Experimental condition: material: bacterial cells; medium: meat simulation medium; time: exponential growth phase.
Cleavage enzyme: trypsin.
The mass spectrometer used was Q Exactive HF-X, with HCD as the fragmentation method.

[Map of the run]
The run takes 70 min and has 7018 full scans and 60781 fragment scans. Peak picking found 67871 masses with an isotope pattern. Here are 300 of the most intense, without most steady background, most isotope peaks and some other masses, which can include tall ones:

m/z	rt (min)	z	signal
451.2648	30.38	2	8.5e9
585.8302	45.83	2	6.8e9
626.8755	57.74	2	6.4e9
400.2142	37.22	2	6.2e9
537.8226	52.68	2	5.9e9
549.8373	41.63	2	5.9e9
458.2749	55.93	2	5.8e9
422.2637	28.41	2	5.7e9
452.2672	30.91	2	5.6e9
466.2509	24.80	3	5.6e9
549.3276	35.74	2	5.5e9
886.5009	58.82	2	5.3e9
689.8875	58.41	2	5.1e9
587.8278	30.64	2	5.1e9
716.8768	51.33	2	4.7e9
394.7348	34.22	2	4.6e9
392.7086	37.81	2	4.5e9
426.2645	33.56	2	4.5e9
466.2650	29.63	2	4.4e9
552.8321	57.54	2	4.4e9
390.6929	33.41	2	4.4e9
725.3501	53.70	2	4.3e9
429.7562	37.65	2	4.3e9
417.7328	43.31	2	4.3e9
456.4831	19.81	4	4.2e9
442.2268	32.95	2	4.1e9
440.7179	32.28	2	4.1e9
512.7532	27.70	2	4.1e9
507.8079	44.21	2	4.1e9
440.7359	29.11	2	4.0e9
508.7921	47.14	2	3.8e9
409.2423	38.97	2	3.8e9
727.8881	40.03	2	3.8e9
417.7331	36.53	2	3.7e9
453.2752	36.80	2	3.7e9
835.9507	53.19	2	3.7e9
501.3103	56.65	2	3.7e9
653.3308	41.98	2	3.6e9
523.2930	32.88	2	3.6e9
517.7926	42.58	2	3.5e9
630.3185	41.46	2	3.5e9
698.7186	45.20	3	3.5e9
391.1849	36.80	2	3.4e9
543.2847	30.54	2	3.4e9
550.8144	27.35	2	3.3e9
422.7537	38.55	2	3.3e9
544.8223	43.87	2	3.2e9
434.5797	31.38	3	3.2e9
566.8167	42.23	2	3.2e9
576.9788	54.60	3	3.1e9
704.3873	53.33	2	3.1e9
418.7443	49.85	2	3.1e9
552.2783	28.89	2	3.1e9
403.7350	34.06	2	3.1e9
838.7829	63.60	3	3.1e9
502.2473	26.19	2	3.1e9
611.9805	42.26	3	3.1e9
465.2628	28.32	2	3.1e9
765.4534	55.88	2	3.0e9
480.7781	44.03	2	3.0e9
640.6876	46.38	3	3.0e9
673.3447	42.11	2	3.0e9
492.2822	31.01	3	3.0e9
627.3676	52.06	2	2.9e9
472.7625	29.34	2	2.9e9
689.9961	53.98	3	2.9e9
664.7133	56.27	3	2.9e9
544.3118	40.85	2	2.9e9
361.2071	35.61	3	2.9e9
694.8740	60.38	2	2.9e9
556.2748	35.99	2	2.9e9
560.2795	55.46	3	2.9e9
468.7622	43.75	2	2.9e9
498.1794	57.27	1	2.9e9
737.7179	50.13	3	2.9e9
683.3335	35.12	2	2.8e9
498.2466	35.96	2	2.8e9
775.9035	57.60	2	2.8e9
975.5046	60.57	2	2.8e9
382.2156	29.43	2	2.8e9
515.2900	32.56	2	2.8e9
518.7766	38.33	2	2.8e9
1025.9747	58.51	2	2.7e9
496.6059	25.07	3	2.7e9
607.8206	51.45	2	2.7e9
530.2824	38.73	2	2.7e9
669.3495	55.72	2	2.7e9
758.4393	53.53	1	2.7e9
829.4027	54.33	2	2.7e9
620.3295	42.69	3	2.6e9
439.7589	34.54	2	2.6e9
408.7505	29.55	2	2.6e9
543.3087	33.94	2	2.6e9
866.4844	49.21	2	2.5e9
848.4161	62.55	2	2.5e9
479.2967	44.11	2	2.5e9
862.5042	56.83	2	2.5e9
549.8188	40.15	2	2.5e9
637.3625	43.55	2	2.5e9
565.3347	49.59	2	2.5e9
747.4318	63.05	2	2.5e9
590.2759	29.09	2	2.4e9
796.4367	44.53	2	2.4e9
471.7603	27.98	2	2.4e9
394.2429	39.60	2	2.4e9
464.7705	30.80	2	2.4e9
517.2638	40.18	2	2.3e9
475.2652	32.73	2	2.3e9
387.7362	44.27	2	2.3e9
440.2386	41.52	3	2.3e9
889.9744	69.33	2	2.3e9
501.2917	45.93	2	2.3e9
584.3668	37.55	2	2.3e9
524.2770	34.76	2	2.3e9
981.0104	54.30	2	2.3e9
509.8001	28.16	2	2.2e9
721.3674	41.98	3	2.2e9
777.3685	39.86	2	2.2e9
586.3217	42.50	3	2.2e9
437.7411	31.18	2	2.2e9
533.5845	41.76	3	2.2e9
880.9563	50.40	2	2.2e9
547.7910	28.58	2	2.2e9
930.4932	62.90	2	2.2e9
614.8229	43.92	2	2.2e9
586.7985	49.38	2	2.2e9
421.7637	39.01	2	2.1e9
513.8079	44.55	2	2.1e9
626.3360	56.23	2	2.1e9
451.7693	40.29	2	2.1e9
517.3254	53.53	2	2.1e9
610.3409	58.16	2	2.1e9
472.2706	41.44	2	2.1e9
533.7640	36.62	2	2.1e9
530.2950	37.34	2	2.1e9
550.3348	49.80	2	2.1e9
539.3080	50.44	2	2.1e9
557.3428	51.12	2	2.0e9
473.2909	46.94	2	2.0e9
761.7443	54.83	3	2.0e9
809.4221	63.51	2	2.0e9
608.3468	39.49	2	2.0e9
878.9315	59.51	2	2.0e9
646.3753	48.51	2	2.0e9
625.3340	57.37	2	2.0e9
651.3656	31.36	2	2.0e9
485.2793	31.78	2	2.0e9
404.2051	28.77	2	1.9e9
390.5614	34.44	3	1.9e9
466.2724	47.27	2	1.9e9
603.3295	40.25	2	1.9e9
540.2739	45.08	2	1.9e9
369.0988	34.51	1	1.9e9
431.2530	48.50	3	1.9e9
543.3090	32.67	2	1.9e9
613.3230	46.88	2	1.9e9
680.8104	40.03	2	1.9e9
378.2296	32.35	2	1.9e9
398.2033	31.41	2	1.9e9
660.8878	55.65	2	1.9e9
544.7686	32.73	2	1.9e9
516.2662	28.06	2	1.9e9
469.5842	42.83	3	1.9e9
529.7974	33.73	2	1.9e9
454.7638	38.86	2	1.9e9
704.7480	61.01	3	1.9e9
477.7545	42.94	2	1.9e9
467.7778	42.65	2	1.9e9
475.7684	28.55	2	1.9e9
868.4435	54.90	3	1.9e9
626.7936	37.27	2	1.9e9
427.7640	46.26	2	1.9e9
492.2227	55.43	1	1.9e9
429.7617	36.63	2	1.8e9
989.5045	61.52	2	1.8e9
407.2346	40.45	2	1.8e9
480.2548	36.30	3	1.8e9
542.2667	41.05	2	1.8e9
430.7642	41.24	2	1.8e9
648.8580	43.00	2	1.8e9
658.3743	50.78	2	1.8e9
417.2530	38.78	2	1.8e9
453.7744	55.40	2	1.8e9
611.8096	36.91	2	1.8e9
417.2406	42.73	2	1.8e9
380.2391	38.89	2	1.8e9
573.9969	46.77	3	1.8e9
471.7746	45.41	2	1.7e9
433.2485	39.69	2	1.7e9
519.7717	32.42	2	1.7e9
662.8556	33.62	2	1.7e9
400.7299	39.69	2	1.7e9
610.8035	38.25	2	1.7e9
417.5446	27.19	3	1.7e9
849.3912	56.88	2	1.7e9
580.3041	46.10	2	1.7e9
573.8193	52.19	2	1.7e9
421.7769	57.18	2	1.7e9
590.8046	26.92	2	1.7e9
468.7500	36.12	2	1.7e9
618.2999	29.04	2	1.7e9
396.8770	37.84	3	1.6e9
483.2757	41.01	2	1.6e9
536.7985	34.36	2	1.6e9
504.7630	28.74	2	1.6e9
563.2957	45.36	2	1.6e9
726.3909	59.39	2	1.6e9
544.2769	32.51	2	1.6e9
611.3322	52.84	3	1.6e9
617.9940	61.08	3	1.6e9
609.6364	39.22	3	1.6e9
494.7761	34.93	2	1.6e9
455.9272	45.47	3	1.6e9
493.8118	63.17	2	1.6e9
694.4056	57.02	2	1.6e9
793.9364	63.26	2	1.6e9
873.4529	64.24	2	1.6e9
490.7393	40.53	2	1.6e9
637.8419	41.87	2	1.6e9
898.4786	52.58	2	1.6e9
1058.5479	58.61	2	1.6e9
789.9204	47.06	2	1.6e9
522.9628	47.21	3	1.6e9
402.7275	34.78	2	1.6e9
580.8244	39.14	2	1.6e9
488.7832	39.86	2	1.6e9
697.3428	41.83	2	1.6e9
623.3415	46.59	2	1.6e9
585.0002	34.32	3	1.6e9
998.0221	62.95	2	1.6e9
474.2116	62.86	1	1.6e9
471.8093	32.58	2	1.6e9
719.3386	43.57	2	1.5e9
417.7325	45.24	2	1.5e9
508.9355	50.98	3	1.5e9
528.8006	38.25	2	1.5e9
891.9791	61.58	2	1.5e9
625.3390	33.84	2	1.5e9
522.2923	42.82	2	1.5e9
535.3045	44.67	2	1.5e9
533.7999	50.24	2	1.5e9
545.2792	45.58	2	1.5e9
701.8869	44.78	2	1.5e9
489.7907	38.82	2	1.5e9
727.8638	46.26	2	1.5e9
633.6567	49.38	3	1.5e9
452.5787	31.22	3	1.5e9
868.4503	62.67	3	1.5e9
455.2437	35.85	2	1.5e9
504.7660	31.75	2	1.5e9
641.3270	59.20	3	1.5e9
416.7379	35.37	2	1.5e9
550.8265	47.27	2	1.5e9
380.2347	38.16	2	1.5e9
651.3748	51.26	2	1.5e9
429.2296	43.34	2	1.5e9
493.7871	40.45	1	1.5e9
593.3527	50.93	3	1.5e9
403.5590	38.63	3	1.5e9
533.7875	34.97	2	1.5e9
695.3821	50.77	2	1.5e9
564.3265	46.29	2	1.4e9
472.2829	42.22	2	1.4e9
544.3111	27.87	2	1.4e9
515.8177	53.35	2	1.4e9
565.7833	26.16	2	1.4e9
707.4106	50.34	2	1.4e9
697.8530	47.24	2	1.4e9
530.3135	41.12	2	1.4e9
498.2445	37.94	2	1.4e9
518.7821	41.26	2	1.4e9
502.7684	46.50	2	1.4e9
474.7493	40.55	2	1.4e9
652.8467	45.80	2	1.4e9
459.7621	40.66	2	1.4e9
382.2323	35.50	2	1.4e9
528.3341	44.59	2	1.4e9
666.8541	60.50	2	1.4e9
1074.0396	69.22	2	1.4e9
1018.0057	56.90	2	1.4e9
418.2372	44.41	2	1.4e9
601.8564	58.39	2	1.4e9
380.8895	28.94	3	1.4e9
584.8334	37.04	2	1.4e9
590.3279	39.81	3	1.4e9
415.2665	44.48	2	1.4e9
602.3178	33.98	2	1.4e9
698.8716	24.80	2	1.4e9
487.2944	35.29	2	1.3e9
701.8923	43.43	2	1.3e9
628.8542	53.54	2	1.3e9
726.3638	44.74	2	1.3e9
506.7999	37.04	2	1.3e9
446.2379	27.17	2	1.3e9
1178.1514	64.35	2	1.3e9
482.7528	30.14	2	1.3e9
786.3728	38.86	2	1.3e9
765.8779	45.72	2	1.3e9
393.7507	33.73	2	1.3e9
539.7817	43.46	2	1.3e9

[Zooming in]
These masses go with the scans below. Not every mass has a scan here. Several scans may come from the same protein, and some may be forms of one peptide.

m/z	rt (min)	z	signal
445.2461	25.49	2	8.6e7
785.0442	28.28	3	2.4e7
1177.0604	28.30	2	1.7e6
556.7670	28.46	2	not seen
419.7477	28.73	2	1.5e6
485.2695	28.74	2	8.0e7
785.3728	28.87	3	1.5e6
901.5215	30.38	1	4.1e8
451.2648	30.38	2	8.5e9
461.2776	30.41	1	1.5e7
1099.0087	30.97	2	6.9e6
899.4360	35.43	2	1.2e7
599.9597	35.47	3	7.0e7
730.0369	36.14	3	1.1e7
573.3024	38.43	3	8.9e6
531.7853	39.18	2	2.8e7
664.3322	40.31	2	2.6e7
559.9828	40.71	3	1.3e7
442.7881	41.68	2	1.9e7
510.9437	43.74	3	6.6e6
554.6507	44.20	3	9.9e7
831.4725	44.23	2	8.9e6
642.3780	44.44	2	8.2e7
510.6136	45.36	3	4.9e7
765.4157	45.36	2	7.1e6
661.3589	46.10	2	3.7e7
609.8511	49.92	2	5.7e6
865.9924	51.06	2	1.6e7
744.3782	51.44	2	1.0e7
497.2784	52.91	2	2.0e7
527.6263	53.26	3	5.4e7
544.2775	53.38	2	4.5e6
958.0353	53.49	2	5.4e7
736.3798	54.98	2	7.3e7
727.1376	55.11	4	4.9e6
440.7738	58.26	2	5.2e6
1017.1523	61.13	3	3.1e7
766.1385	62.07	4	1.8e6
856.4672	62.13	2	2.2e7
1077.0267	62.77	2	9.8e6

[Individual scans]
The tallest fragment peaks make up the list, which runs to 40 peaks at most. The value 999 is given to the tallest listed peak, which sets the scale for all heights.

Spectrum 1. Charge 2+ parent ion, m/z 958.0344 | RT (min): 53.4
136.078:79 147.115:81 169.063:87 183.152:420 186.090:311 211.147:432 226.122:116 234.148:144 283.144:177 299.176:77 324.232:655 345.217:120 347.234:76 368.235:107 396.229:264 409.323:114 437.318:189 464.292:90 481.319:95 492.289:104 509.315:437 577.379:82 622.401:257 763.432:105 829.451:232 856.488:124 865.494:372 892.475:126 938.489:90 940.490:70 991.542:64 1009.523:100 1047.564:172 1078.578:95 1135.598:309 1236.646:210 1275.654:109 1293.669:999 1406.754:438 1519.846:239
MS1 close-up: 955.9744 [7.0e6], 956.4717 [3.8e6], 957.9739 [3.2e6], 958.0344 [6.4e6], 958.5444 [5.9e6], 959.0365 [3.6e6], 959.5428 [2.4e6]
Peaks accounted for:
m/z 147.115: y1
m/z 169.063: b2-17
m/z 183.152: internal PI-28
m/z 186.090: b2
m/z 211.147: internal PI
m/z 226.122: internal QP
m/z 234.148: y2
m/z 283.144: b3
m/z 324.232: internal PIL
m/z 347.234: y3
m/z 368.235: a4
m/z 396.229: b4
m/z 437.318: internal PILI
m/z 481.319: a5
m/z 492.289: b5-17
m/z 509.315: b5
m/z 622.401: b6
m/z 763.432: y7
m/z 856.488: y17-18(2+)
m/z 865.494: y17(2+)
m/z 892.475: y8
m/z 991.542: y9
m/z 1078.578: y10
m/z 1135.598: y11
m/z 1236.646: y12
m/z 1275.654: y13-18
m/z 1293.669: y13
m/z 1406.754: y14
m/z 1519.846: y15
Peptide: GQPILIGTGSVESSELLSK [99%]
Protein: Protein translocase subunit SecA (secA, A0AB35G0V7)

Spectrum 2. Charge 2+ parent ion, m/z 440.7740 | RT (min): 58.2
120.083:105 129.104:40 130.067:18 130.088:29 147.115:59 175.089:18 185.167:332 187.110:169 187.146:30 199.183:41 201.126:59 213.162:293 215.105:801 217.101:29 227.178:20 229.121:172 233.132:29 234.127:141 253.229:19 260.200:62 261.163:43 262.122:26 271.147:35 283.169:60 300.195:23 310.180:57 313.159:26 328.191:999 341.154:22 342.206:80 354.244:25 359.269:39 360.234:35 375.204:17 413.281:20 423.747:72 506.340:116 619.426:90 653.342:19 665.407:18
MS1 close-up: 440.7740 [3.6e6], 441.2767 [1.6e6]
Peaks accounted for:
m/z 120.083: immonium F
m/z 129.104: y1-18
m/z 130.088: y1-17
m/z 147.115: y1
m/z 234.127: a2
m/z 260.200: y2
m/z 262.122: b2
m/z 359.269: y3
m/z 375.204: b3
m/z 506.340: y4
m/z 619.426: y5
Peptide: NFLFVLK [98%]
Protein: LacI family DNA-binding transcriptional regulator (KII88_05945, A0AB35FZA5)

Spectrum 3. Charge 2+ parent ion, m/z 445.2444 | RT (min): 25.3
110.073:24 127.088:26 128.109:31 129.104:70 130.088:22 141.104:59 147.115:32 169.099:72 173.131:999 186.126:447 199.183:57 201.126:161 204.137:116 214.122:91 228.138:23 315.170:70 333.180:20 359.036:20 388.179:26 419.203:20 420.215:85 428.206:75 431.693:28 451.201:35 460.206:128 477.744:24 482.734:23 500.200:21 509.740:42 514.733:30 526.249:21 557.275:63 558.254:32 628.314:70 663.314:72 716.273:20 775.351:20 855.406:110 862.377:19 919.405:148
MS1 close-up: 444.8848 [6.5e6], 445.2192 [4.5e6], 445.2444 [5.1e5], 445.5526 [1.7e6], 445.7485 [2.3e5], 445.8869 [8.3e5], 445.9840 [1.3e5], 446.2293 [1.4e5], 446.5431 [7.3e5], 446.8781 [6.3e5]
Peaks accounted for:
m/z 199.183: a2
m/z 420.215: y4
m/z 663.314: y6
Peptide: LIDQSTGR [80%]; or ILDQSADK [5%]
More than one sequence is compatible with the scan.
Protein: Protein translocase subunit SecA (secA, A0AB35G0V7), if the peptide is right

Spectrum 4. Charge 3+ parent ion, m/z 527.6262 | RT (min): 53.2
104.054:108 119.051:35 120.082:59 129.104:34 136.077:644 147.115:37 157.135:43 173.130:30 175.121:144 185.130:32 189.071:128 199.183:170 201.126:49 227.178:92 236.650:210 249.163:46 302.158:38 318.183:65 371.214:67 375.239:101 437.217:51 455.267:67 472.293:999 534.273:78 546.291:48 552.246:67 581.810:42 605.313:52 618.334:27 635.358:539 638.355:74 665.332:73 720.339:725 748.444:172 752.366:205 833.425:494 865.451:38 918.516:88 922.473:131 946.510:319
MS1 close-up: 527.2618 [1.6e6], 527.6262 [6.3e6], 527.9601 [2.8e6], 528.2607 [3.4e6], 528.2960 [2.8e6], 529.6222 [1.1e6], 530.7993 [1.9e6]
Peaks accounted for:
m/z 120.082: b2-17(2+)
m/z 136.077: immonium Y
m/z 173.130: internal SI-28
m/z 175.121: y1
m/z 199.183: internal LL-28
m/z 201.126: internal SI
m/z 227.178: internal LL
m/z 236.650: y4(2+)
m/z 318.183: y5(2+)
m/z 375.239: y3
m/z 455.267: y4-17
m/z 472.293: y4
m/z 534.273: b4
m/z 546.291: b9-18(2+)
m/z 605.313: b5
m/z 618.334: y5-17
m/z 635.358: y5
m/z 720.339: b6
m/z 748.444: y6
m/z 833.425: b7
m/z 918.516: a8
m/z 946.510: b8
Peptide: RVDYADLLYPSIR [99%]
Protein: Protein translocase subunit SecA (secA, A0AB35G0V7)
Likely interfering peptide: MGLSLDFDR (2+, m/z 527.26): b2 189.071, b3 302.158, y3 437.217, y4 552.246, y5 665.332, y6 752.366, y7 865.451, y8 922.473

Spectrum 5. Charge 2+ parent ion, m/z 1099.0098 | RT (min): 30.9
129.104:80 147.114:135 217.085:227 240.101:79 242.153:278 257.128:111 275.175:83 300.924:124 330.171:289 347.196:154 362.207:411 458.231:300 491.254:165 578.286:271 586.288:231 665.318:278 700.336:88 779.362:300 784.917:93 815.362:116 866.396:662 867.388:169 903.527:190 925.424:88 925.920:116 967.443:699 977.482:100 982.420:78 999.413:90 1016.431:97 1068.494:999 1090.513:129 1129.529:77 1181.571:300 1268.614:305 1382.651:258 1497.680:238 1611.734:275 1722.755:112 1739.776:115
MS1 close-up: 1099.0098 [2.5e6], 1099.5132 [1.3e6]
Peaks accounted for:
m/z 129.104: y1-18
m/z 147.114: y1
m/z 217.085: b2
m/z 242.153: internal LQ
m/z 257.128: internal QQ
m/z 275.175: y2
m/z 330.171: b3
m/z 362.207: y3
m/z 458.231: b4
m/z 491.254: y4
m/z 578.286: y5
m/z 586.288: b5
m/z 665.318: y6
m/z 700.336: b6
m/z 779.362: y7
m/z 815.362: b7
m/z 866.396: y8
m/z 925.424: y17-18(2+)
m/z 925.920: y17-17(2+)
m/z 967.443: y9
m/z 999.413: b9-17
m/z 1016.431: b9
m/z 1068.494: y10
m/z 1129.529: b10
m/z 1181.571: y11
m/z 1268.614: y12
m/z 1382.651: y13
m/z 1497.680: y14
m/z 1611.734: y15
m/z 1722.755: y16-17
m/z 1739.776: y16
Peptide: TDLQQNDNSLTTSNSSESQK [99%]
Protein: Adaptor protein MecA (KII88_07235, A0AB35G0Q8)

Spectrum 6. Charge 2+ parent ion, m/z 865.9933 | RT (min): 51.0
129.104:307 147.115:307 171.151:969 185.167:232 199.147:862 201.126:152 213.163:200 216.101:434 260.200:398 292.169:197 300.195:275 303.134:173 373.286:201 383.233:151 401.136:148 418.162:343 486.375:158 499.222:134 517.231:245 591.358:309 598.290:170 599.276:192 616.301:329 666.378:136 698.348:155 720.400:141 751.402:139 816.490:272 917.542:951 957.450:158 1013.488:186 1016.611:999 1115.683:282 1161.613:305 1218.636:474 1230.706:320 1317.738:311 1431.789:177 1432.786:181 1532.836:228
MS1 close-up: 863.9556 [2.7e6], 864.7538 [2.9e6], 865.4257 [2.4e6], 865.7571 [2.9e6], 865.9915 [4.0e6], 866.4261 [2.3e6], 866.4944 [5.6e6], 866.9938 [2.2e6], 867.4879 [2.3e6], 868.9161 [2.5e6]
Peaks accounted for:
m/z 129.104: y1-18
m/z 147.115: y1
m/z 171.151: a2
m/z 199.147: b2
m/z 201.126: internal VT
m/z 216.101: internal TN
m/z 260.200: y2
m/z 300.195: b3
m/z 303.134: internal TNS
m/z 373.286: y3
m/z 418.162: internal TNSD
m/z 486.375: y4
m/z 598.290: b6-18
m/z 599.276: b6-17
m/z 616.301: b6
m/z 698.348: b7-17
m/z 816.490: y7
m/z 917.542: y8
m/z 1016.611: y9
m/z 1115.683: y10
m/z 1230.706: y11
m/z 1317.738: y12
m/z 1431.789: y13
m/z 1432.786: y13 M+1
m/z 1532.836: y14
Peptide: VVTNSDVVTNSELILK [99%]
Protein: Adaptor protein MecA (KII88_07235, A0AB35G0Q8)

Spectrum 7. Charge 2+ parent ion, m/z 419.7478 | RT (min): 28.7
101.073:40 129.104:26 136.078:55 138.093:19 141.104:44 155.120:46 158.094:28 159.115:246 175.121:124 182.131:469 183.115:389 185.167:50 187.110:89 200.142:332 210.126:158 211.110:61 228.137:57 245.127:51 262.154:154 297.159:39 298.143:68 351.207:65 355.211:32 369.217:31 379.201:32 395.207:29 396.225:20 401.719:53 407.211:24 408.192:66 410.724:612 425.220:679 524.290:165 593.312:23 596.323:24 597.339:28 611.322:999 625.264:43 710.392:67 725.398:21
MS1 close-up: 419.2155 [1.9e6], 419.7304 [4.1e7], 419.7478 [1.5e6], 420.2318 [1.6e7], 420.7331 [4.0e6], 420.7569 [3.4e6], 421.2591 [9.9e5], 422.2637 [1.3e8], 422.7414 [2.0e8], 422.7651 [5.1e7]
Peaks accounted for:
m/z 355.211: y3
m/z 597.339: y5
m/z 725.398: y6
Peptide: IQELHAK [45%]
Protein: Protein translocase subunit SecA (secA, A0AB35G0V7), if the peptide is right

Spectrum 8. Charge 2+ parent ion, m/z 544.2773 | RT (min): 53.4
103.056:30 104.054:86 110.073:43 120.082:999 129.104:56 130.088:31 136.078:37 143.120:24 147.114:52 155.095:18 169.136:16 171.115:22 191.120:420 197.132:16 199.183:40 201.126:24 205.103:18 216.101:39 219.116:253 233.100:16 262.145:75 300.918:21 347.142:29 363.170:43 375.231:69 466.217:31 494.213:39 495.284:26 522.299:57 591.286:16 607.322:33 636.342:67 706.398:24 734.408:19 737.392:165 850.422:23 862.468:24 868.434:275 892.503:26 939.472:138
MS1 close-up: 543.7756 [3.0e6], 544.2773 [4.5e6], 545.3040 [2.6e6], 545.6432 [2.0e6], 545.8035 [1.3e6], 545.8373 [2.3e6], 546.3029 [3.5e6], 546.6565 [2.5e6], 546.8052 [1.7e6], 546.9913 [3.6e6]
Peaks accounted for:
m/z 104.054: immonium M
m/z 120.082: immonium F
m/z 129.104: y1-18
m/z 130.088: y1-17
m/z 147.114: y1
m/z 191.120: a2
m/z 205.103: internal MT-28
m/z 216.101: internal TN
m/z 219.116: b2
m/z 233.100: internal MT
m/z 262.145: y2
m/z 347.142: internal MTN
m/z 363.170: internal TNF
m/z 375.231: y3
m/z 494.213: internal MTNF
m/z 522.299: y4
m/z 636.342: y5
m/z 737.392: y6
m/z 850.422: y7-18
m/z 868.434: y7
m/z 939.472: y8
Peptide: FAMTNFLDK via the M+1 peak [99%]
Protein: LacI family DNA-binding transcriptional regulator (KII88_05945, A0AB35FZA5)

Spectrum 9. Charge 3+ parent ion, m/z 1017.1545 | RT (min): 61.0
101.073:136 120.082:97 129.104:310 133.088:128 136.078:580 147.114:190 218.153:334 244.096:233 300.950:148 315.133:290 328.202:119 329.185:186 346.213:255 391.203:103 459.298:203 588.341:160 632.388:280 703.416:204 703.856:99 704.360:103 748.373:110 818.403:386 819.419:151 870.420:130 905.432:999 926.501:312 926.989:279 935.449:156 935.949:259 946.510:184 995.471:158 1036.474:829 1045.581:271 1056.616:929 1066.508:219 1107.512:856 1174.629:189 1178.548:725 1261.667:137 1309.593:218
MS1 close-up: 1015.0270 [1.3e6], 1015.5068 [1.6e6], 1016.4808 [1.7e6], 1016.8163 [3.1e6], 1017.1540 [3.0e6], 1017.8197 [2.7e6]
Peaks accounted for:
m/z 101.073: immonium Q
m/z 129.104: y1-18
m/z 136.078: immonium Y
m/z 147.114: y1
m/z 218.153: y2
m/z 244.096: internal DQ
m/z 315.133: internal ADQ
m/z 328.202: y3-18
m/z 329.185: y3-17
m/z 346.213: y3
m/z 459.298: y4
m/z 588.341: y5
m/z 818.403: y7
m/z 905.432: y8
m/z 1036.474: y9
m/z 1107.512: y10
m/z 1178.548: y11
m/z 1309.593: y12
Peptide: KLNHIADQVES(+27.99)YADQMAAMSDDELQAK [30%]
Protein: Protein translocase subunit SecA (secA, A0AB35G0V7), if the peptide is right

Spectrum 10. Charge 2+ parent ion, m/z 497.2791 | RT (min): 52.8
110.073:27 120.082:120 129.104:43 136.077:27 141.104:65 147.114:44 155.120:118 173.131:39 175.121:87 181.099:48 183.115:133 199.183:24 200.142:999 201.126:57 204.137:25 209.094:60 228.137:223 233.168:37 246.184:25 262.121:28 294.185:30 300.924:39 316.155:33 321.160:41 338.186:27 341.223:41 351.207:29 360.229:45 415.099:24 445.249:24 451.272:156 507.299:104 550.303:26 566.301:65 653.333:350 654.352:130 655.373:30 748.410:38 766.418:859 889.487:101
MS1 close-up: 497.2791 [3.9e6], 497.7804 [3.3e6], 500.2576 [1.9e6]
Peaks accounted for:
m/z 136.077: immonium Y
m/z 173.131: internal LS-28
m/z 175.121: y1
m/z 183.115: internal LS-18
m/z 200.142: a2
m/z 201.126: internal LS
m/z 228.137: b2
m/z 316.155: internal LSD
m/z 321.160: y2-17
m/z 338.186: y2
m/z 341.223: b3
m/z 451.272: y3
m/z 566.301: y4
m/z 653.333: y5
m/z 748.410: y6-18
m/z 766.418: y6
Peptide: NILSDLYR [99%]
Protein: Adaptor protein MecA (KII88_07235, A0AB35G0Q8)

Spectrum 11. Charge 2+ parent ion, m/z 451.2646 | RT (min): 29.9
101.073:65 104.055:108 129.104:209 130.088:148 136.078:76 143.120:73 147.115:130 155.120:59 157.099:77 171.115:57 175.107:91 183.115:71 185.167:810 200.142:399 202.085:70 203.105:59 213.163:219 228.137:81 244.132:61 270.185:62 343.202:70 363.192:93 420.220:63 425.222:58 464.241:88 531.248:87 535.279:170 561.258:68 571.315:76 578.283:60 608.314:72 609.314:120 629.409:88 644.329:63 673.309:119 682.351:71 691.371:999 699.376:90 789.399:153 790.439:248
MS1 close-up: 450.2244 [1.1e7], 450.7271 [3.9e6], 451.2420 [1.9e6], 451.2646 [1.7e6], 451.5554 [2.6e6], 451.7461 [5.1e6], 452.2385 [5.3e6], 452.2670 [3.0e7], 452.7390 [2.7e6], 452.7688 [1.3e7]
Peaks accounted for:
m/z 130.088: y1-17
m/z 147.115: y1
m/z 202.085: b2
m/z 425.222: b5-18
m/z 629.409: y6
Peptide: NSAAVQLAK [90%]
Protein: LacI family DNA-binding transcriptional regulator (KII88_05945, A0AB35FZA5)

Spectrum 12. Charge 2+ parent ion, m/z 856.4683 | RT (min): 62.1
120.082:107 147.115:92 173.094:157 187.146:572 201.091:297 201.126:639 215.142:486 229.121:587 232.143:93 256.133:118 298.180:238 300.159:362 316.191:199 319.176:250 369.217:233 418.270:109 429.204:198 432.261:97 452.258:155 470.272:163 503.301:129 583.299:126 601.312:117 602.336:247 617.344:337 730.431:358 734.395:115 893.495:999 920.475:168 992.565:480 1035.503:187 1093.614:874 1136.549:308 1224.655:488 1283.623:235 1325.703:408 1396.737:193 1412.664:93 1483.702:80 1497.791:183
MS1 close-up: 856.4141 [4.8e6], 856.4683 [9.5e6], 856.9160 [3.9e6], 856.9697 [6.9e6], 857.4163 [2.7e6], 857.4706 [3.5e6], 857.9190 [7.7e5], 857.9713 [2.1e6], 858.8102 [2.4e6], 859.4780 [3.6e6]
Peaks accounted for:
m/z 173.094: internal TA
m/z 187.146: a2
m/z 201.126: internal TV
m/z 215.142: b2
m/z 232.143: y2
m/z 298.180: b3-18
m/z 316.191: b3
m/z 319.176: y3
m/z 369.217: b4-18
m/z 432.261: y4
m/z 470.272: b5-18
m/z 503.301: y5
m/z 601.312: b6-18
m/z 617.344: y6
m/z 730.431: y7
m/z 893.495: y8
m/z 992.565: y9
m/z 1093.614: y10
m/z 1224.655: y11
m/z 1325.703: y12
m/z 1396.737: y13
m/z 1497.791: y14
Peptide: TLTATMTVYLNALSGR [99%]
Protein: Protein translocase subunit SecA (secA, A0AB35G0V7)

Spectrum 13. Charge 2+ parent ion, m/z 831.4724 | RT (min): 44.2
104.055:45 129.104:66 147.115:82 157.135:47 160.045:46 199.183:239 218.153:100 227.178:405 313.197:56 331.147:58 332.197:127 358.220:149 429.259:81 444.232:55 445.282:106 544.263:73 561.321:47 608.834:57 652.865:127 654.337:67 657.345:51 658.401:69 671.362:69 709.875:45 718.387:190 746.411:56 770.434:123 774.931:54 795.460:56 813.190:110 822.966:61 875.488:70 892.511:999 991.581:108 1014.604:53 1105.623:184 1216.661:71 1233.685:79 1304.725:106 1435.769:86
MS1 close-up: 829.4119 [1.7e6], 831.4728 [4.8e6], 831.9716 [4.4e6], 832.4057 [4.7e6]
Peaks accounted for:
m/z 104.055: immonium M
m/z 129.104: y1-18
m/z 147.115: y1
m/z 199.183: a2
m/z 218.153: y2
m/z 227.178: b2
m/z 331.147: internal MAQ
m/z 332.197: y3
m/z 358.220: b3
m/z 429.259: b4
m/z 444.232: internal LMAQ
m/z 445.282: y4
m/z 561.321: internal PHNVL
m/z 608.834: y11-17(2+)
m/z 652.865: y12(2+)
m/z 654.337: b6-17
m/z 658.401: y6
m/z 671.362: b6
m/z 709.875: y13-17(2+)
m/z 718.387: y13(2+)
m/z 770.434: b7
m/z 774.931: y14(2+)
m/z 795.460: y7
m/z 822.966: precursor-17(2+)
m/z 875.488: y8-17
m/z 892.511: y8
m/z 991.581: y9
m/z 1105.623: y10
m/z 1216.661: y11-17
m/z 1233.685: y11
m/z 1304.725: y12
m/z 1435.769: y13
Peptide: ILMAQNVPHNVLNAK [99%]
Protein: Protein translocase subunit SecA (secA, A0AB35G0V7)

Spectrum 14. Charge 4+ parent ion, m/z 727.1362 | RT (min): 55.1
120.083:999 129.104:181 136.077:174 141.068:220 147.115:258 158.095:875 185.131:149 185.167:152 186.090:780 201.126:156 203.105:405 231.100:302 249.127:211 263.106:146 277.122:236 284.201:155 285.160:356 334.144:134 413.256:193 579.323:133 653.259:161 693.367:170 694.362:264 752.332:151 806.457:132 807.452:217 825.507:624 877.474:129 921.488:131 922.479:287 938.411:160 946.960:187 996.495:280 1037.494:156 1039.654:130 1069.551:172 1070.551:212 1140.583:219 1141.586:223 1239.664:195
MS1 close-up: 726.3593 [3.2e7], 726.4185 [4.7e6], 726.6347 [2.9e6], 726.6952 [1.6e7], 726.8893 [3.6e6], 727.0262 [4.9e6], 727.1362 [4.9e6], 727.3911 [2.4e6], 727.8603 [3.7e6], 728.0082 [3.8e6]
Peaks accounted for:
m/z 129.104: y1-18
m/z 136.077: immonium Y
m/z 147.115: y1
m/z 203.105: a2
m/z 231.100: b2
m/z 413.256: y7(2+)
m/z 806.457: y14(2+)
m/z 825.507: y7
Peptide: TEEEELREIYNMEVVTIPTNRPIK via the M+2 peak [60%]
Protein: Protein translocase subunit SecA (secA, A0AB35G0V7), if the peptide is right

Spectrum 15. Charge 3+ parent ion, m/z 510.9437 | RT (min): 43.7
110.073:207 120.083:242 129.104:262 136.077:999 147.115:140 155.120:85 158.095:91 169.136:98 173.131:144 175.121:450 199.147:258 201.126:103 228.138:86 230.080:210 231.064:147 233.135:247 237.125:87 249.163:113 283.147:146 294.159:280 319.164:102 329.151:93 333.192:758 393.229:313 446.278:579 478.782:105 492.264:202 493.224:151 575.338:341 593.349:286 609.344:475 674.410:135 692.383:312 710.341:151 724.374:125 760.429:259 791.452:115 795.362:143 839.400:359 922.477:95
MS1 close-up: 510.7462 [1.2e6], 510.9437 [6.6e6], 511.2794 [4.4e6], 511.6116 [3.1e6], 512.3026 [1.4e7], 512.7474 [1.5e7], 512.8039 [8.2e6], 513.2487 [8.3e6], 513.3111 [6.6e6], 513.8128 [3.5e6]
Peaks accounted for:
m/z 110.073: immonium H
m/z 129.104: a2
m/z 136.077: immonium Y
m/z 158.095: y1-17
m/z 173.131: internal VT-28
m/z 175.121: y1
m/z 199.147: internal VV
m/z 201.126: internal VT
m/z 231.064: internal N(+0.98)D
m/z 294.159: b3
m/z 333.192: y3
m/z 393.229: b4
m/z 446.278: y4
m/z 575.338: b6-18
m/z 593.349: b6
m/z 609.344: y5
m/z 674.410: b7-18
m/z 724.374: y6
m/z 839.400: y7
m/z 922.477: b9
Peptide: GVHVVTVN(+0.98)DYLSAR [99%]
Protein: Protein translocase subunit SecA (secA, A0AB35G0V7)

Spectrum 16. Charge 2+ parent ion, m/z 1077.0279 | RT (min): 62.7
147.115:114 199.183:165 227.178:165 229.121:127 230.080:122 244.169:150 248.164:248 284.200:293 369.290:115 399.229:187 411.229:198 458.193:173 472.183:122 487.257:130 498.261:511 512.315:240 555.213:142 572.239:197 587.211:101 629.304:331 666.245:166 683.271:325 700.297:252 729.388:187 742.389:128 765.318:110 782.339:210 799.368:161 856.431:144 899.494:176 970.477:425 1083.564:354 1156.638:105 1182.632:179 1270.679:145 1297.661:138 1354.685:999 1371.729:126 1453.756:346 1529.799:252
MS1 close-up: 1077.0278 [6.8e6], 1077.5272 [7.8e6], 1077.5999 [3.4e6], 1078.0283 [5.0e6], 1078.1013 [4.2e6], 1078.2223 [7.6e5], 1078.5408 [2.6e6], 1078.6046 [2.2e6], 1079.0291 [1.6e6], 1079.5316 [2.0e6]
Peaks accounted for:
m/z 147.115: y1
m/z 229.121: b2
m/z 230.080: internal DN
m/z 248.164: y2
m/z 411.229: y3
m/z 458.193: b4
m/z 472.183: internal NDNQ
m/z 498.261: y4
m/z 555.213: b5-17
m/z 572.239: b5
m/z 629.304: y5
m/z 683.271: b6-17
m/z 700.297: b6
m/z 742.389: y6
m/z 782.339: b7-17
m/z 799.368: b7
m/z 856.431: y7
m/z 970.477: y8
m/z 1083.564: y9
m/z 1182.632: y10
m/z 1297.661: y11
m/z 1354.685: y12
m/z 1453.756: y13
Peptide: LDNDNQVGDVINNLMSYTK [99%]
Protein: Adaptor protein MecA (KII88_07235, A0AB35G0Q8)
Likely interfering peptide: IIGIDLGTTNSAVAVLEGGEPK (2+, m/z 1077.60): b2 227.178, y2 244.169, b3 284.200, y5 487.257, b5 512.315, y7 729.388, y9 899.494, b12 1156.638, y13 1270.679, y14 1371.729, y16 1529.799

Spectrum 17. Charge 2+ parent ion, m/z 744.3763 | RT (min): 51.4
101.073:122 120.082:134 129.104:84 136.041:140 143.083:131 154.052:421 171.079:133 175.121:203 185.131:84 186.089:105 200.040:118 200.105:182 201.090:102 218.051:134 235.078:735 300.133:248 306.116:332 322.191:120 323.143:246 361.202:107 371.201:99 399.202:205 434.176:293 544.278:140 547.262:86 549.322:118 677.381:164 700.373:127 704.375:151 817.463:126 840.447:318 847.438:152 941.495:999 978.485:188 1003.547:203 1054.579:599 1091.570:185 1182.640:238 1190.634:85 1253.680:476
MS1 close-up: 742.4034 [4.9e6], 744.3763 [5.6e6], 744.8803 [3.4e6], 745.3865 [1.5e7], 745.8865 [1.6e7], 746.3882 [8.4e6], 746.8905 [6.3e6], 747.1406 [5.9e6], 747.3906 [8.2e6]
Peaks accounted for:
m/z 101.073: immonium Q
m/z 120.082: immonium F
m/z 171.079: b2-64
m/z 175.121: y1
m/z 200.105: internal AQ
m/z 235.078: b2
m/z 306.116: b3
m/z 322.191: y2
m/z 434.176: b4
m/z 547.262: b5
m/z 549.322: y4
m/z 677.381: y5
m/z 840.447: y6
m/z 941.495: y7
m/z 1054.579: y8
m/z 1182.640: y9
m/z 1253.680: y10
Peptide: SM(+15.99)AQITYQNLFR [99%]
Protein: Protein translocase subunit SecA (secA, A0AB35G0V7)

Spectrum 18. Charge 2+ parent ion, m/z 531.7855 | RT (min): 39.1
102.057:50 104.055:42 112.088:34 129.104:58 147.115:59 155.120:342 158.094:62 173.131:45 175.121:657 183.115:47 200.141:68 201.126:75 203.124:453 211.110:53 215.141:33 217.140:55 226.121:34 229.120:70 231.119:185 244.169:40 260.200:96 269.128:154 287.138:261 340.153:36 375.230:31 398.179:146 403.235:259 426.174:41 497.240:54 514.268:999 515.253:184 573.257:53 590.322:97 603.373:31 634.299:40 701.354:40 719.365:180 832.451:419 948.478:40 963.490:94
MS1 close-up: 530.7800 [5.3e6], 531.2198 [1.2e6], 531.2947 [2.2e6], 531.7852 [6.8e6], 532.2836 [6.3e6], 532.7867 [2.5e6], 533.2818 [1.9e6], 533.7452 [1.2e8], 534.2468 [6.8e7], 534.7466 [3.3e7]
Peaks accounted for:
m/z 102.057: immonium E
m/z 104.055: immonium M
m/z 129.104: y1-18
m/z 147.115: y1
m/z 203.124: a2
m/z 231.119: b2
m/z 260.200: y2
m/z 375.230: y3
m/z 590.322: y5
m/z 701.354: y6-18
m/z 719.365: y6
m/z 832.451: y7
m/z 963.490: y8
Peptide: VMIENTDLK [99%]
Protein: Adaptor protein MecA (KII88_07235, A0AB35G0Q8)

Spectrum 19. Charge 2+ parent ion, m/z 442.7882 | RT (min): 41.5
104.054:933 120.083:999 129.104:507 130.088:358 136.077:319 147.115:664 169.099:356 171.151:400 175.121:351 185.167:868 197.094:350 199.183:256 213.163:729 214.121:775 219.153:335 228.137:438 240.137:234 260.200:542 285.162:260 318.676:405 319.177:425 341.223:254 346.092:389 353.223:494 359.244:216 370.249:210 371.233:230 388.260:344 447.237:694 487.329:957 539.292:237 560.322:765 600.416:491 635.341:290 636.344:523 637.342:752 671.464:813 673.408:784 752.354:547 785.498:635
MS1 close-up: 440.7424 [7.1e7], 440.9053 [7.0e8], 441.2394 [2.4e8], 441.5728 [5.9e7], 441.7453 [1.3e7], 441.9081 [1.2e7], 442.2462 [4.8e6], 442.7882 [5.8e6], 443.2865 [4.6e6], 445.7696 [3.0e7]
Peaks accounted for:
m/z 129.104: y1-18
m/z 130.088: y1-17
m/z 147.115: y1
m/z 197.094: b2-17
m/z 214.121: b2
m/z 260.200: y2
m/z 285.162: b3
m/z 341.223: internal LVQ
m/z 370.249: y3-18
m/z 371.233: y3-17
m/z 388.260: y3
m/z 487.329: y4
m/z 600.416: y5
m/z 785.498: y7
Peptide: VNALVQIK [99%]
Protein: Adaptor protein MecA (KII88_07235, A0AB35G0Q8)

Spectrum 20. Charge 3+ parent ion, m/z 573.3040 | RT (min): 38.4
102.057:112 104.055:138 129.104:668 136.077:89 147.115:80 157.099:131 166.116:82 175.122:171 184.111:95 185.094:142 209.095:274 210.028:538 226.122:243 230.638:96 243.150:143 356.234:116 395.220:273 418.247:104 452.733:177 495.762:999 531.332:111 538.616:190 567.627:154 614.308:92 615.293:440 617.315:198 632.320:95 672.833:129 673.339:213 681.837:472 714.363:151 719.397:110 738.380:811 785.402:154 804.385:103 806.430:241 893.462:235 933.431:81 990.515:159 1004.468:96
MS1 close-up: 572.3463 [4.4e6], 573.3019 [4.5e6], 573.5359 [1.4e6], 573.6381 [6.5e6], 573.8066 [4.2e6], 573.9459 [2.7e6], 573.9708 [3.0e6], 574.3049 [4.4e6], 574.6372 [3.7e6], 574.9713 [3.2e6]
Peaks accounted for:
m/z 102.057: immonium E
m/z 166.116: y2(2+)
m/z 175.122: y1
m/z 226.122: b2-17
m/z 230.638: y3(2+)
m/z 243.150: b2
m/z 356.234: b3
m/z 395.220: y6(2+)
m/z 452.733: y7(2+)
m/z 567.627: precursor-17(3+)
m/z 617.315: y10(2+)
m/z 672.833: y11-18(2+)
m/z 681.837: y11(2+)
m/z 738.380: y12(2+)
Peptide: NKLETIDDITDERR [99%]
Protein: Adaptor protein MecA (KII88_07235, A0AB35G0Q8)
Likely interfering peptide: GVPSSGMIVSGR (2+, m/z 573.81): b2 157.099, y4 418.247, y5 531.332, y7 719.397, y8 806.430, y9 893.462, y10 990.515

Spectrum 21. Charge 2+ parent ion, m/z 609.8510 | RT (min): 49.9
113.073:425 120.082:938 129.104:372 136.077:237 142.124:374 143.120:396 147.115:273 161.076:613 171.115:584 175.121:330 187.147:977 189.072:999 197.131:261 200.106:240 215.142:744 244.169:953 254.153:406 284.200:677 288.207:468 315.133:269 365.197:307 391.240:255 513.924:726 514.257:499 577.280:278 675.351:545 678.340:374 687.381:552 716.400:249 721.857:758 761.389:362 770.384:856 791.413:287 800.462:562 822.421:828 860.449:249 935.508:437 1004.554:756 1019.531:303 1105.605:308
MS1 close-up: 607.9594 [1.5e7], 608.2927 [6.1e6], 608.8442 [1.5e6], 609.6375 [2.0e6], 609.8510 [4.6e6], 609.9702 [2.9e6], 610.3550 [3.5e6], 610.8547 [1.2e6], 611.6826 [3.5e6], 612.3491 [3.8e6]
Peaks accounted for:
m/z 120.082: immonium F
m/z 129.104: y1-18
m/z 147.115: y1
m/z 187.147: a2
m/z 197.131: b2-18
m/z 215.142: b2
m/z 244.169: y2
m/z 254.153: b3-18
m/z 687.381: y6
m/z 800.462: y7
m/z 1004.554: y9
m/z 1105.605: y10
Peptide: LTGFIDTNIPK [99%]
Protein: LacI family DNA-binding transcriptional regulator (KII88_05945, A0AB35FZA5)
Likely interfering peptide: LGILFSGQGAQK (2+, m/z 609.85): b2 171.115, b3 284.200, y7 675.351, y8 822.421, y9 935.508

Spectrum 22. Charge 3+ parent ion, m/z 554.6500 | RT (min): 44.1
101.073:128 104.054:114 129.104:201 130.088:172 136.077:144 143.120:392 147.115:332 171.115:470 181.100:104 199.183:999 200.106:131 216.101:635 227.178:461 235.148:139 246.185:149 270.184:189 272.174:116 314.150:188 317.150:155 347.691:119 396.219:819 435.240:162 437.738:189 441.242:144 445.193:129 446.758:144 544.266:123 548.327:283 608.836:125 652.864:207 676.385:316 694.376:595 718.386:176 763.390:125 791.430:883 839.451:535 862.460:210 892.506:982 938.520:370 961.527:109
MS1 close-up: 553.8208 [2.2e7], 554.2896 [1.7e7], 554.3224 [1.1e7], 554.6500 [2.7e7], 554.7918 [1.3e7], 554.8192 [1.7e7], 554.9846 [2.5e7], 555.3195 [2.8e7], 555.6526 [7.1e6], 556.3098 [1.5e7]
Same neutral mass as scan 13, at another charge and at about the same time. The peaks in common include scan 13's b2, y1, y8, y12(2+) and y13(2+).
Peaks accounted for:
m/z 101.073: immonium Q
m/z 104.054: immonium M
m/z 129.104: y1-18
m/z 130.088: y1-17
m/z 147.115: y1
m/z 199.183: a2
m/z 227.178: b2
m/z 314.150: internal AQN
m/z 445.193: internal MAQN
m/z 446.758: y8(2+)
m/z 608.836: y11-17(2+)
m/z 652.864: y12(2+)
m/z 718.386: y13(2+)
m/z 892.506: y8
Peptide: ILMAQNVPHNVLNAK [90%]
Protein: Protein translocase subunit SecA (secA, A0AB35G0V7)
Likely interfering peptide: AVVYQIYPR (2+, m/z 554.82): b2 171.115, b3 270.184, y2 272.174, y3 435.240, y4 548.327, y5 676.385, y6 839.451, y7 938.520

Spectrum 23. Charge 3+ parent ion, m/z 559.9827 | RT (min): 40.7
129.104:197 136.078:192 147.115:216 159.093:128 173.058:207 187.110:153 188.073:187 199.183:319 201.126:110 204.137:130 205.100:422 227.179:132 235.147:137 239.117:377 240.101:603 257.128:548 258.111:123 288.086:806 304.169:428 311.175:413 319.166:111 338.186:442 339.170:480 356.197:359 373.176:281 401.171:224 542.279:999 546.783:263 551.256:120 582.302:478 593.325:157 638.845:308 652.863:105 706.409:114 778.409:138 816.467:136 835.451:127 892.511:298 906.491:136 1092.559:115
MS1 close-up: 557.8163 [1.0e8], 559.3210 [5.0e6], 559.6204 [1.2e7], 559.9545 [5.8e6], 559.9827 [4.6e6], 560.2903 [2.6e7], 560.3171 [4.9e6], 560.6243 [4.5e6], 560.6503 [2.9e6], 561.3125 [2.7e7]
Against scan 13, this peptide measures about 16.00 Da heavier. The peaks in common include that scan's b2, y1, y8 and y12(2+).
Peaks accounted for:
m/z 129.104: y1-18
m/z 147.115: y1
m/z 199.183: a2
m/z 201.126: y2-17
m/z 227.179: b2
m/z 356.197: b3-18
m/z 652.863: y12(2+)
m/z 778.409: y7-17
m/z 892.511: y8
Peptide: ILM(+15.99)AQNVPHNVLNAK [90%]
Protein: Protein translocase subunit SecA (secA, A0AB35G0V7)

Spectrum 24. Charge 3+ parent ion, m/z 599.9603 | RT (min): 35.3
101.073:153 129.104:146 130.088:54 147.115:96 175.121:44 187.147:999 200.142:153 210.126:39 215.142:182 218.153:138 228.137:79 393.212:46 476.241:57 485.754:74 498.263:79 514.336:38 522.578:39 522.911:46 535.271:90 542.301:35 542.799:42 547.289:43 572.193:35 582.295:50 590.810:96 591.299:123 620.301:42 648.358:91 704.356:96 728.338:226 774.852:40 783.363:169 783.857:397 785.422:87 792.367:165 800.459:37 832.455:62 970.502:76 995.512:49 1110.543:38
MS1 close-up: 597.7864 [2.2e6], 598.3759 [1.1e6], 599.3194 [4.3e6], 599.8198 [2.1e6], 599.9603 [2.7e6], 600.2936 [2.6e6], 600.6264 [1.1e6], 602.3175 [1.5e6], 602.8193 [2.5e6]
Peaks accounted for:
m/z 101.073: immonium Q
m/z 129.104: y1-18
m/z 130.088: y1-17
m/z 147.115: y1
m/z 187.147: a2
m/z 200.142: y2-18
m/z 215.142: b2
m/z 218.153: y2
m/z 476.241: y4
m/z 498.263: y8(2+)
m/z 620.301: y10(2+)
m/z 704.356: y6
m/z 728.338: y12(2+)
m/z 783.363: y13-18(2+)
m/z 783.857: y13-17(2+)
m/z 792.367: y13(2+)
m/z 832.455: y7
m/z 995.512: y8
m/z 1110.543: y9
Peptide: TLQSEEDYKIDEEAK [99%]
Protein: Protein translocase subunit SecA (secA, A0AB35G0V7)
Likely interfering peptide: NLGQHLTAMGR (2+, m/z 599.32): y1 175.121, b2 228.137, y5 535.271, y6 648.358, y7 785.422, y9 970.502

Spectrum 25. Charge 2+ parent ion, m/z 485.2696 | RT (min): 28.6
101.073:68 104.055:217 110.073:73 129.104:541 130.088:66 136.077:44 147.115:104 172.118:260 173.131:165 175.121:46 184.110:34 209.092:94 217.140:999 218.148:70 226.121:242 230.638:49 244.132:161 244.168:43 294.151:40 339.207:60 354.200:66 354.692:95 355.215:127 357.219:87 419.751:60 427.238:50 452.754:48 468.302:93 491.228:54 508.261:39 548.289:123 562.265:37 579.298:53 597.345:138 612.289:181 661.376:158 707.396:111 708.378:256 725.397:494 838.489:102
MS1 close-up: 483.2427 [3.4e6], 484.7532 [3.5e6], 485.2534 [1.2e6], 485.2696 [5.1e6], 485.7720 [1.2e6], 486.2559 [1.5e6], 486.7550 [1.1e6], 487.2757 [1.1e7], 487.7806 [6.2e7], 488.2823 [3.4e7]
Peaks accounted for:
m/z 101.073: immonium Q
m/z 104.055: immonium M
m/z 110.073: immonium H
m/z 129.104: y1-18
m/z 130.088: y1-17
m/z 147.115: y1
m/z 217.140: a2
m/z 218.148: y2
m/z 354.200: y6-18(2+)
m/z 354.692: y6-17(2+)
m/z 355.215: y3
m/z 419.751: y7(2+)
m/z 468.302: y4
m/z 508.261: internal QELH
m/z 597.345: y5
m/z 707.396: y6-18
m/z 708.378: y6-17
m/z 725.397: y6
m/z 838.489: y7
Peptide: MIQELHAK [99%]
Protein: Protein translocase subunit SecA (secA, A0AB35G0V7)

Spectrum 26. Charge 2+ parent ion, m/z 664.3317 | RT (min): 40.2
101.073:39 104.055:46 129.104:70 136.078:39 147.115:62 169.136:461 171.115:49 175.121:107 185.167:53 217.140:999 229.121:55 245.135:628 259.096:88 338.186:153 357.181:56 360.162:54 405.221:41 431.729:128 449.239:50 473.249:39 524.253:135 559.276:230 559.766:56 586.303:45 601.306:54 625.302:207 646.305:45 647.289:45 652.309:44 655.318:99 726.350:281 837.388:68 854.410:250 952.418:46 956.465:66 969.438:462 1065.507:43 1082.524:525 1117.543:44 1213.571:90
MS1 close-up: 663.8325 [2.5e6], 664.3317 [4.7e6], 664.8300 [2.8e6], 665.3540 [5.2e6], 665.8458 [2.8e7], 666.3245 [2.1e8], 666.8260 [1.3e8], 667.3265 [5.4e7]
Peaks accounted for: nothing assigned
Peptide: unknown

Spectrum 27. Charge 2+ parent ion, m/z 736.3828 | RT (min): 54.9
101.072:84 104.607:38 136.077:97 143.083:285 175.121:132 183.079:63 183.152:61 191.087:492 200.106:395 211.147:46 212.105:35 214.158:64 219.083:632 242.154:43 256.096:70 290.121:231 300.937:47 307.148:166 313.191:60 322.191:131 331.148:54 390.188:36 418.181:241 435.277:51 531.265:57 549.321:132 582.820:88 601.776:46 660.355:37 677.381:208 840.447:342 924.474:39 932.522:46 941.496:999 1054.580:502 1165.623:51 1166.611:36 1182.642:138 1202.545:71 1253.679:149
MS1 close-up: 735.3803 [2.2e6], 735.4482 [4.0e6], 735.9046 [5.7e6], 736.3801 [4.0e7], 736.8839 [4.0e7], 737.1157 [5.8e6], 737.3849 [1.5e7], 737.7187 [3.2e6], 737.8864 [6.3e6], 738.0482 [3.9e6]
Compared with scan 17, this peptide measures about 15.99 Da lighter. Shared peaks include that scan's y2, y4, y5, y6, y7, y8, y9 and y10. Moved by the same mass: scan 17's b3 to 290.121, b4 to 418.181, b5 to 531.265.
Peaks accounted for:
m/z 101.072: immonium Q
m/z 136.077: immonium Y
m/z 175.121: y1
m/z 191.087: a2
m/z 200.106: internal AQ
m/z 214.158: internal QI-28
m/z 219.083: b2
m/z 242.154: internal QI
m/z 290.121: b3
m/z 313.191: internal AQI
m/z 322.191: y2
m/z 331.148: internal MAQ
m/z 390.188: a4
m/z 418.181: b4
m/z 435.277: y3
m/z 531.265: b5
m/z 549.321: y4
m/z 582.820: y9-18(2+)
m/z 660.355: y5-17
m/z 677.381: y5
m/z 840.447: y6
m/z 924.474: y7-17
m/z 941.496: y7
m/z 1054.580: y8
m/z 1165.623: y9-17
m/z 1182.642: y9
m/z 1253.679: y10
Peptide: SMAQITYQNLFR [99%]
Protein: Protein translocase subunit SecA (secA, A0AB35G0V7)

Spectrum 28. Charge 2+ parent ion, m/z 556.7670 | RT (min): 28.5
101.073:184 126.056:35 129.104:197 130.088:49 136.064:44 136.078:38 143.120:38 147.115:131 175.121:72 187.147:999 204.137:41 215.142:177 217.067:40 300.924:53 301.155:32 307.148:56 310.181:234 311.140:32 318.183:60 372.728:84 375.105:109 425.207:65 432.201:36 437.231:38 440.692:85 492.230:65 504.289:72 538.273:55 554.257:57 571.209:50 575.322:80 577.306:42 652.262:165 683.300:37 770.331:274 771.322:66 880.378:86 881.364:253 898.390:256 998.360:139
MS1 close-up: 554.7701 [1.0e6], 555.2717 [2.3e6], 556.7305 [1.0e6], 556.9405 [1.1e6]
Compared with scan 24, the neutral mass is about 685.34 Da lighter. The peaks in common include scan 24's b2 and y1. Moved by the same mass: that scan's y8 to 310.181 (y2 here), y9 to 425.207 (y3 here).
Peaks accounted for:
m/z 101.073: immonium Q
m/z 129.104: y1-18
m/z 130.088: y1-17
m/z 136.078: immonium Y
m/z 147.115: y1
m/z 187.147: a2
m/z 215.142: b2
m/z 310.181: y2
m/z 425.207: y3
m/z 440.692: y7-18(2+)
m/z 554.257: y4
m/z 683.300: y5
m/z 770.331: y6
m/z 880.378: y7-18
m/z 881.364: y7-17
m/z 898.390: y7
Peptide: TLQSEEDYK [99%]
Protein: Protein translocase subunit SecA (secA, A0AB35G0V7)

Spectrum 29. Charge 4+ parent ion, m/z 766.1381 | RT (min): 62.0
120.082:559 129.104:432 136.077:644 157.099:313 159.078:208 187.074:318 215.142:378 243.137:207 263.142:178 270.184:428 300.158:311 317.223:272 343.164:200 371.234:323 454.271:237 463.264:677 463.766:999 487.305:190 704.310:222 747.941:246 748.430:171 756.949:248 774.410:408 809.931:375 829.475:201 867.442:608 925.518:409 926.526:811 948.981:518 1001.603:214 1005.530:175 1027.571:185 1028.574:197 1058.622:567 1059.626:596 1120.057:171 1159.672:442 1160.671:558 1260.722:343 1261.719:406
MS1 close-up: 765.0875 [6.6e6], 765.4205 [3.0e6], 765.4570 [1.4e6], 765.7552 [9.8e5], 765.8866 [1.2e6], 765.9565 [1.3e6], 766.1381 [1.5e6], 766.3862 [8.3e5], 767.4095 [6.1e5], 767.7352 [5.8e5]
Peaks accounted for:
m/z 120.082: immonium F
m/z 136.077: immonium Y
m/z 159.078: a2
m/z 187.074: b2
m/z 300.158: b3
m/z 343.164: internal NLD
m/z 487.305: y4
m/z 774.410: y14(2+)
m/z 809.931: y15(2+)
m/z 867.442: y16(2+)
m/z 948.981: y17(2+)
m/z 1120.057: y20(2+)
Peptide: GEIFFNLDNLYDAGDTALTHHIDQALR via the M+2 peak [85%]
Protein: Protein translocase subunit SecA (secA, A0AB35G0V7)

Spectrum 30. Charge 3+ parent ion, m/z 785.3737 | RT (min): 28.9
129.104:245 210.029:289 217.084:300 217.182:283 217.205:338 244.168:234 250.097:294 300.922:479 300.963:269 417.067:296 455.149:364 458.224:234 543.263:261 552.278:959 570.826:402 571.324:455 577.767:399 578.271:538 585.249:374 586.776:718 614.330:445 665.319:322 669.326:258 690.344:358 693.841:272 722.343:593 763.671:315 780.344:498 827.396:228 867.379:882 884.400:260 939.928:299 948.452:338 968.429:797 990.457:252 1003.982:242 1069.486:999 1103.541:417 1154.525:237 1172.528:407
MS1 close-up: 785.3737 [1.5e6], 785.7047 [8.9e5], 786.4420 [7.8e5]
Peaks accounted for:
m/z 129.104: y1-18
m/z 543.263: b9(2+)
m/z 577.767: b10-18(2+)
m/z 578.271: b10-17(2+)
m/z 586.776: b10(2+)
m/z 614.330: b5
m/z 665.319: y6
m/z 693.841: b12(2+)
m/z 780.344: y7
m/z 867.379: y8
m/z 968.429: y9
m/z 1069.486: y10
m/z 1154.525: b10-18
m/z 1172.528: b10
Peptide: RTDLQQNDNSLTTSN(+0.98)SSESQK [90%]
Protein: Adaptor protein MecA (KII88_07235, A0AB35G0Q8)

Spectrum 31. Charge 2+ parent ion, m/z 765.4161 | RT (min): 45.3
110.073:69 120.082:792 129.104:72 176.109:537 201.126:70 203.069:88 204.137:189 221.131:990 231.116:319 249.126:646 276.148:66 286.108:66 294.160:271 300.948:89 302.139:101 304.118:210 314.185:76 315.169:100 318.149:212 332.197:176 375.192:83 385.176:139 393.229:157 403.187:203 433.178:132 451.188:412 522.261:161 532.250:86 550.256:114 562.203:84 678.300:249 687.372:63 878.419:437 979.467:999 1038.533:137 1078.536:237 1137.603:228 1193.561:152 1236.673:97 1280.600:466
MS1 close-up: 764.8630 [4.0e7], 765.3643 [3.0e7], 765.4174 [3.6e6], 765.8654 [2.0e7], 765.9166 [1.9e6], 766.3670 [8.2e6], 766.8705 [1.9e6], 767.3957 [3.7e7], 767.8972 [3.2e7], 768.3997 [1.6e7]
Peaks accounted for:
m/z 110.073: immonium H
m/z 129.104: a2
m/z 276.148: b3-18
m/z 294.160: b3
m/z 393.229: b4
m/z 687.372: y12(2+)
m/z 1038.533: y9
m/z 1137.603: y10
m/z 1236.673: y11
Peptide: GVHVVTVNDYLSAR [90%]
Protein: Protein translocase subunit SecA (secA, A0AB35G0V7)

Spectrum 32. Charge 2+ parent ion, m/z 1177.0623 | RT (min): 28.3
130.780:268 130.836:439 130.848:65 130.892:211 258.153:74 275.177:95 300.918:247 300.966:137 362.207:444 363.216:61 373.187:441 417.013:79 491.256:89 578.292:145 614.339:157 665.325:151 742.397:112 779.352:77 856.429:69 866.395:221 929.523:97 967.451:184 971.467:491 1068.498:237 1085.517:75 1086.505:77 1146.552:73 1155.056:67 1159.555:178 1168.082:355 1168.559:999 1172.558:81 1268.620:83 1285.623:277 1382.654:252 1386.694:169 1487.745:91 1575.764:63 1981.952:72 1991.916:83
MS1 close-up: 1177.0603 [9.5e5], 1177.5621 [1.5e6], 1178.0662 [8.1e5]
Relative to scan 30, this peptide measures about 0.99 Da lighter. The peaks in common include scan 30's b5 and y6. Moved by the same mass: scan 30's y7 to 779.352, y8 to 866.395, y9 to 967.451, y10 to 1068.498.
Peaks accounted for:
m/z 258.153: b2
m/z 275.177: y2
m/z 362.207: y3
m/z 373.187: b3
m/z 491.256: y4
m/z 578.292: y5
m/z 614.339: b5
m/z 665.325: y6
m/z 742.397: b6
m/z 779.352: y7
m/z 856.429: b7
m/z 866.395: y8
m/z 967.451: y9
m/z 971.467: b8
m/z 1068.498: y10
m/z 1085.517: b9
m/z 1168.559: precursor-17(2+)
m/z 1172.558: b10
m/z 1268.620: y12
m/z 1285.623: b11
m/z 1382.654: y13
m/z 1386.694: b12
m/z 1487.745: b13
m/z 1991.916: b18
Peptide: RTDLQQNDNSLTTSNSSESQK [99%]
Protein: Adaptor protein MecA (KII88_07235, A0AB35G0Q8)

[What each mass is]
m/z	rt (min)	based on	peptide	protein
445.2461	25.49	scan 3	LIDQSTGR (uncertain)	secA, if the peptide is right
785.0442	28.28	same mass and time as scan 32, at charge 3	RTDLQQNDNSLTTSNSSESQK	Adaptor protein MecA (A0AB35G0Q8)
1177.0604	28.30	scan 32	RTDLQQNDNSLTTSNSSESQK	Adaptor protein MecA (A0AB35G0Q8)
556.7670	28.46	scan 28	TLQSEEDYK	secA
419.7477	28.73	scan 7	IQELHAK (only a guess)	secA, if the peptide is right
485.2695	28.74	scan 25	MIQELHAK	secA
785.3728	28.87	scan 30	RTDLQQNDNSLTTSN(+0.98)SSESQK	Adaptor protein MecA (A0AB35G0Q8)
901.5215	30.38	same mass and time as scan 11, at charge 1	NSAAVQLAK	LacI family DNA-binding transcriptional regulator (A0AB35FZA5)
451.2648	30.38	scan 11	NSAAVQLAK	LacI family DNA-binding transcriptional regulator (A0AB35FZA5)
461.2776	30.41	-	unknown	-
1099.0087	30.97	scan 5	TDLQQNDNSLTTSNSSESQK	Adaptor protein MecA (A0AB35G0Q8)
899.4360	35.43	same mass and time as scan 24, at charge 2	TLQSEEDYKIDEEAK	secA
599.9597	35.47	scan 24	TLQSEEDYKIDEEAK	secA
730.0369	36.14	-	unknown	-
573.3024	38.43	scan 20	NKLETIDDITDERR	Adaptor protein MecA (A0AB35G0Q8)
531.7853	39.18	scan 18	VMIENTDLK	Adaptor protein MecA (A0AB35G0Q8)
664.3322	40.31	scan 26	unknown	-
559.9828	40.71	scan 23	ILM(+15.99)AQNVPHNVLNAK	secA
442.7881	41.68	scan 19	VNALVQIK	Adaptor protein MecA (A0AB35G0Q8)
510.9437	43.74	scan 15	GVHVVTVN(+0.98)DYLSAR	secA
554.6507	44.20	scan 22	ILMAQNVPHNVLNAK	secA
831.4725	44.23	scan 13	ILMAQNVPHNVLNAK	secA
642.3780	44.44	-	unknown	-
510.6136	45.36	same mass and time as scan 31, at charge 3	GVHVVTVNDYLSAR	secA
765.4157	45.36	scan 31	GVHVVTVNDYLSAR	secA
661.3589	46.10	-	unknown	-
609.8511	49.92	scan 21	LTGFIDTNIPK	LacI family DNA-binding transcriptional regulator (A0AB35FZA5)
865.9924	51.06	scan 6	VVTNSDVVTNSELILK	Adaptor protein MecA (A0AB35G0Q8)
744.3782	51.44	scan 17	SM(+15.99)AQITYQNLFR	secA
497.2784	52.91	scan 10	NILSDLYR	Adaptor protein MecA (A0AB35G0Q8)
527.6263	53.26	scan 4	RVDYADLLYPSIR	secA
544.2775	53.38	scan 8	FAMTNFLDK via the M+1 peak	LacI family DNA-binding transcriptional regulator (A0AB35FZA5)
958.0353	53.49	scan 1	GQPILIGTGSVESSELLSK	secA
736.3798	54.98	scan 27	SMAQITYQNLFR	secA
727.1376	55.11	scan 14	TEEEELREIYNMEVVTIPTNRPIK via the M+2 peak (uncertain)	secA, if the peptide is right
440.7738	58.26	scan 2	NFLFVLK	LacI family DNA-binding transcriptional regulator (A0AB35FZA5)
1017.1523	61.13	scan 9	KLNHIADQVES(+27.99)YADQMAAMSDDELQAK (only a guess)	secA, if the peptide is right
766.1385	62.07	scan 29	GEIFFNLDNLYDAGDTALTHHIDQALR via the M+2 peak	secA
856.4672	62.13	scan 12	TLTATMTVYLNALSGR	secA
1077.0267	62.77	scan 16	LDNDNQVGDVINNLMSYTK	Adaptor protein MecA (A0AB35G0Q8)

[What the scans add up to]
- Scans 1, 4, 12, 13, 15, 17, 22, 23, 24, 25, 27, 28, 29 and 31: 10 peptides of Protein translocase subunit SecA (secA, A0AB35G0V7). These scans cover residues 122-151, 259-273, 285-311, 367-378, 416-428 and 437-478 of its 804 residues. Scans 3, 7, 9 and 14 may belong here too.
- Scans 2, 8, 11 and 21: 4 peptides of LacI family DNA-binding transcriptional regulator (KII88_05945, A0AB35FZA5). These scans cover residues 54-62, 172-180, 238-244 and 267-277 of its 323 residues.
- Scans 5, 6, 10, 16, 18, 19, 20, 30 and 32: 8 peptides of Adaptor protein MecA (KII88_07235, A0AB35G0Q8). These scans cover residues 13-21, 78-146, 164-171 and 223-230 of its 234 residues.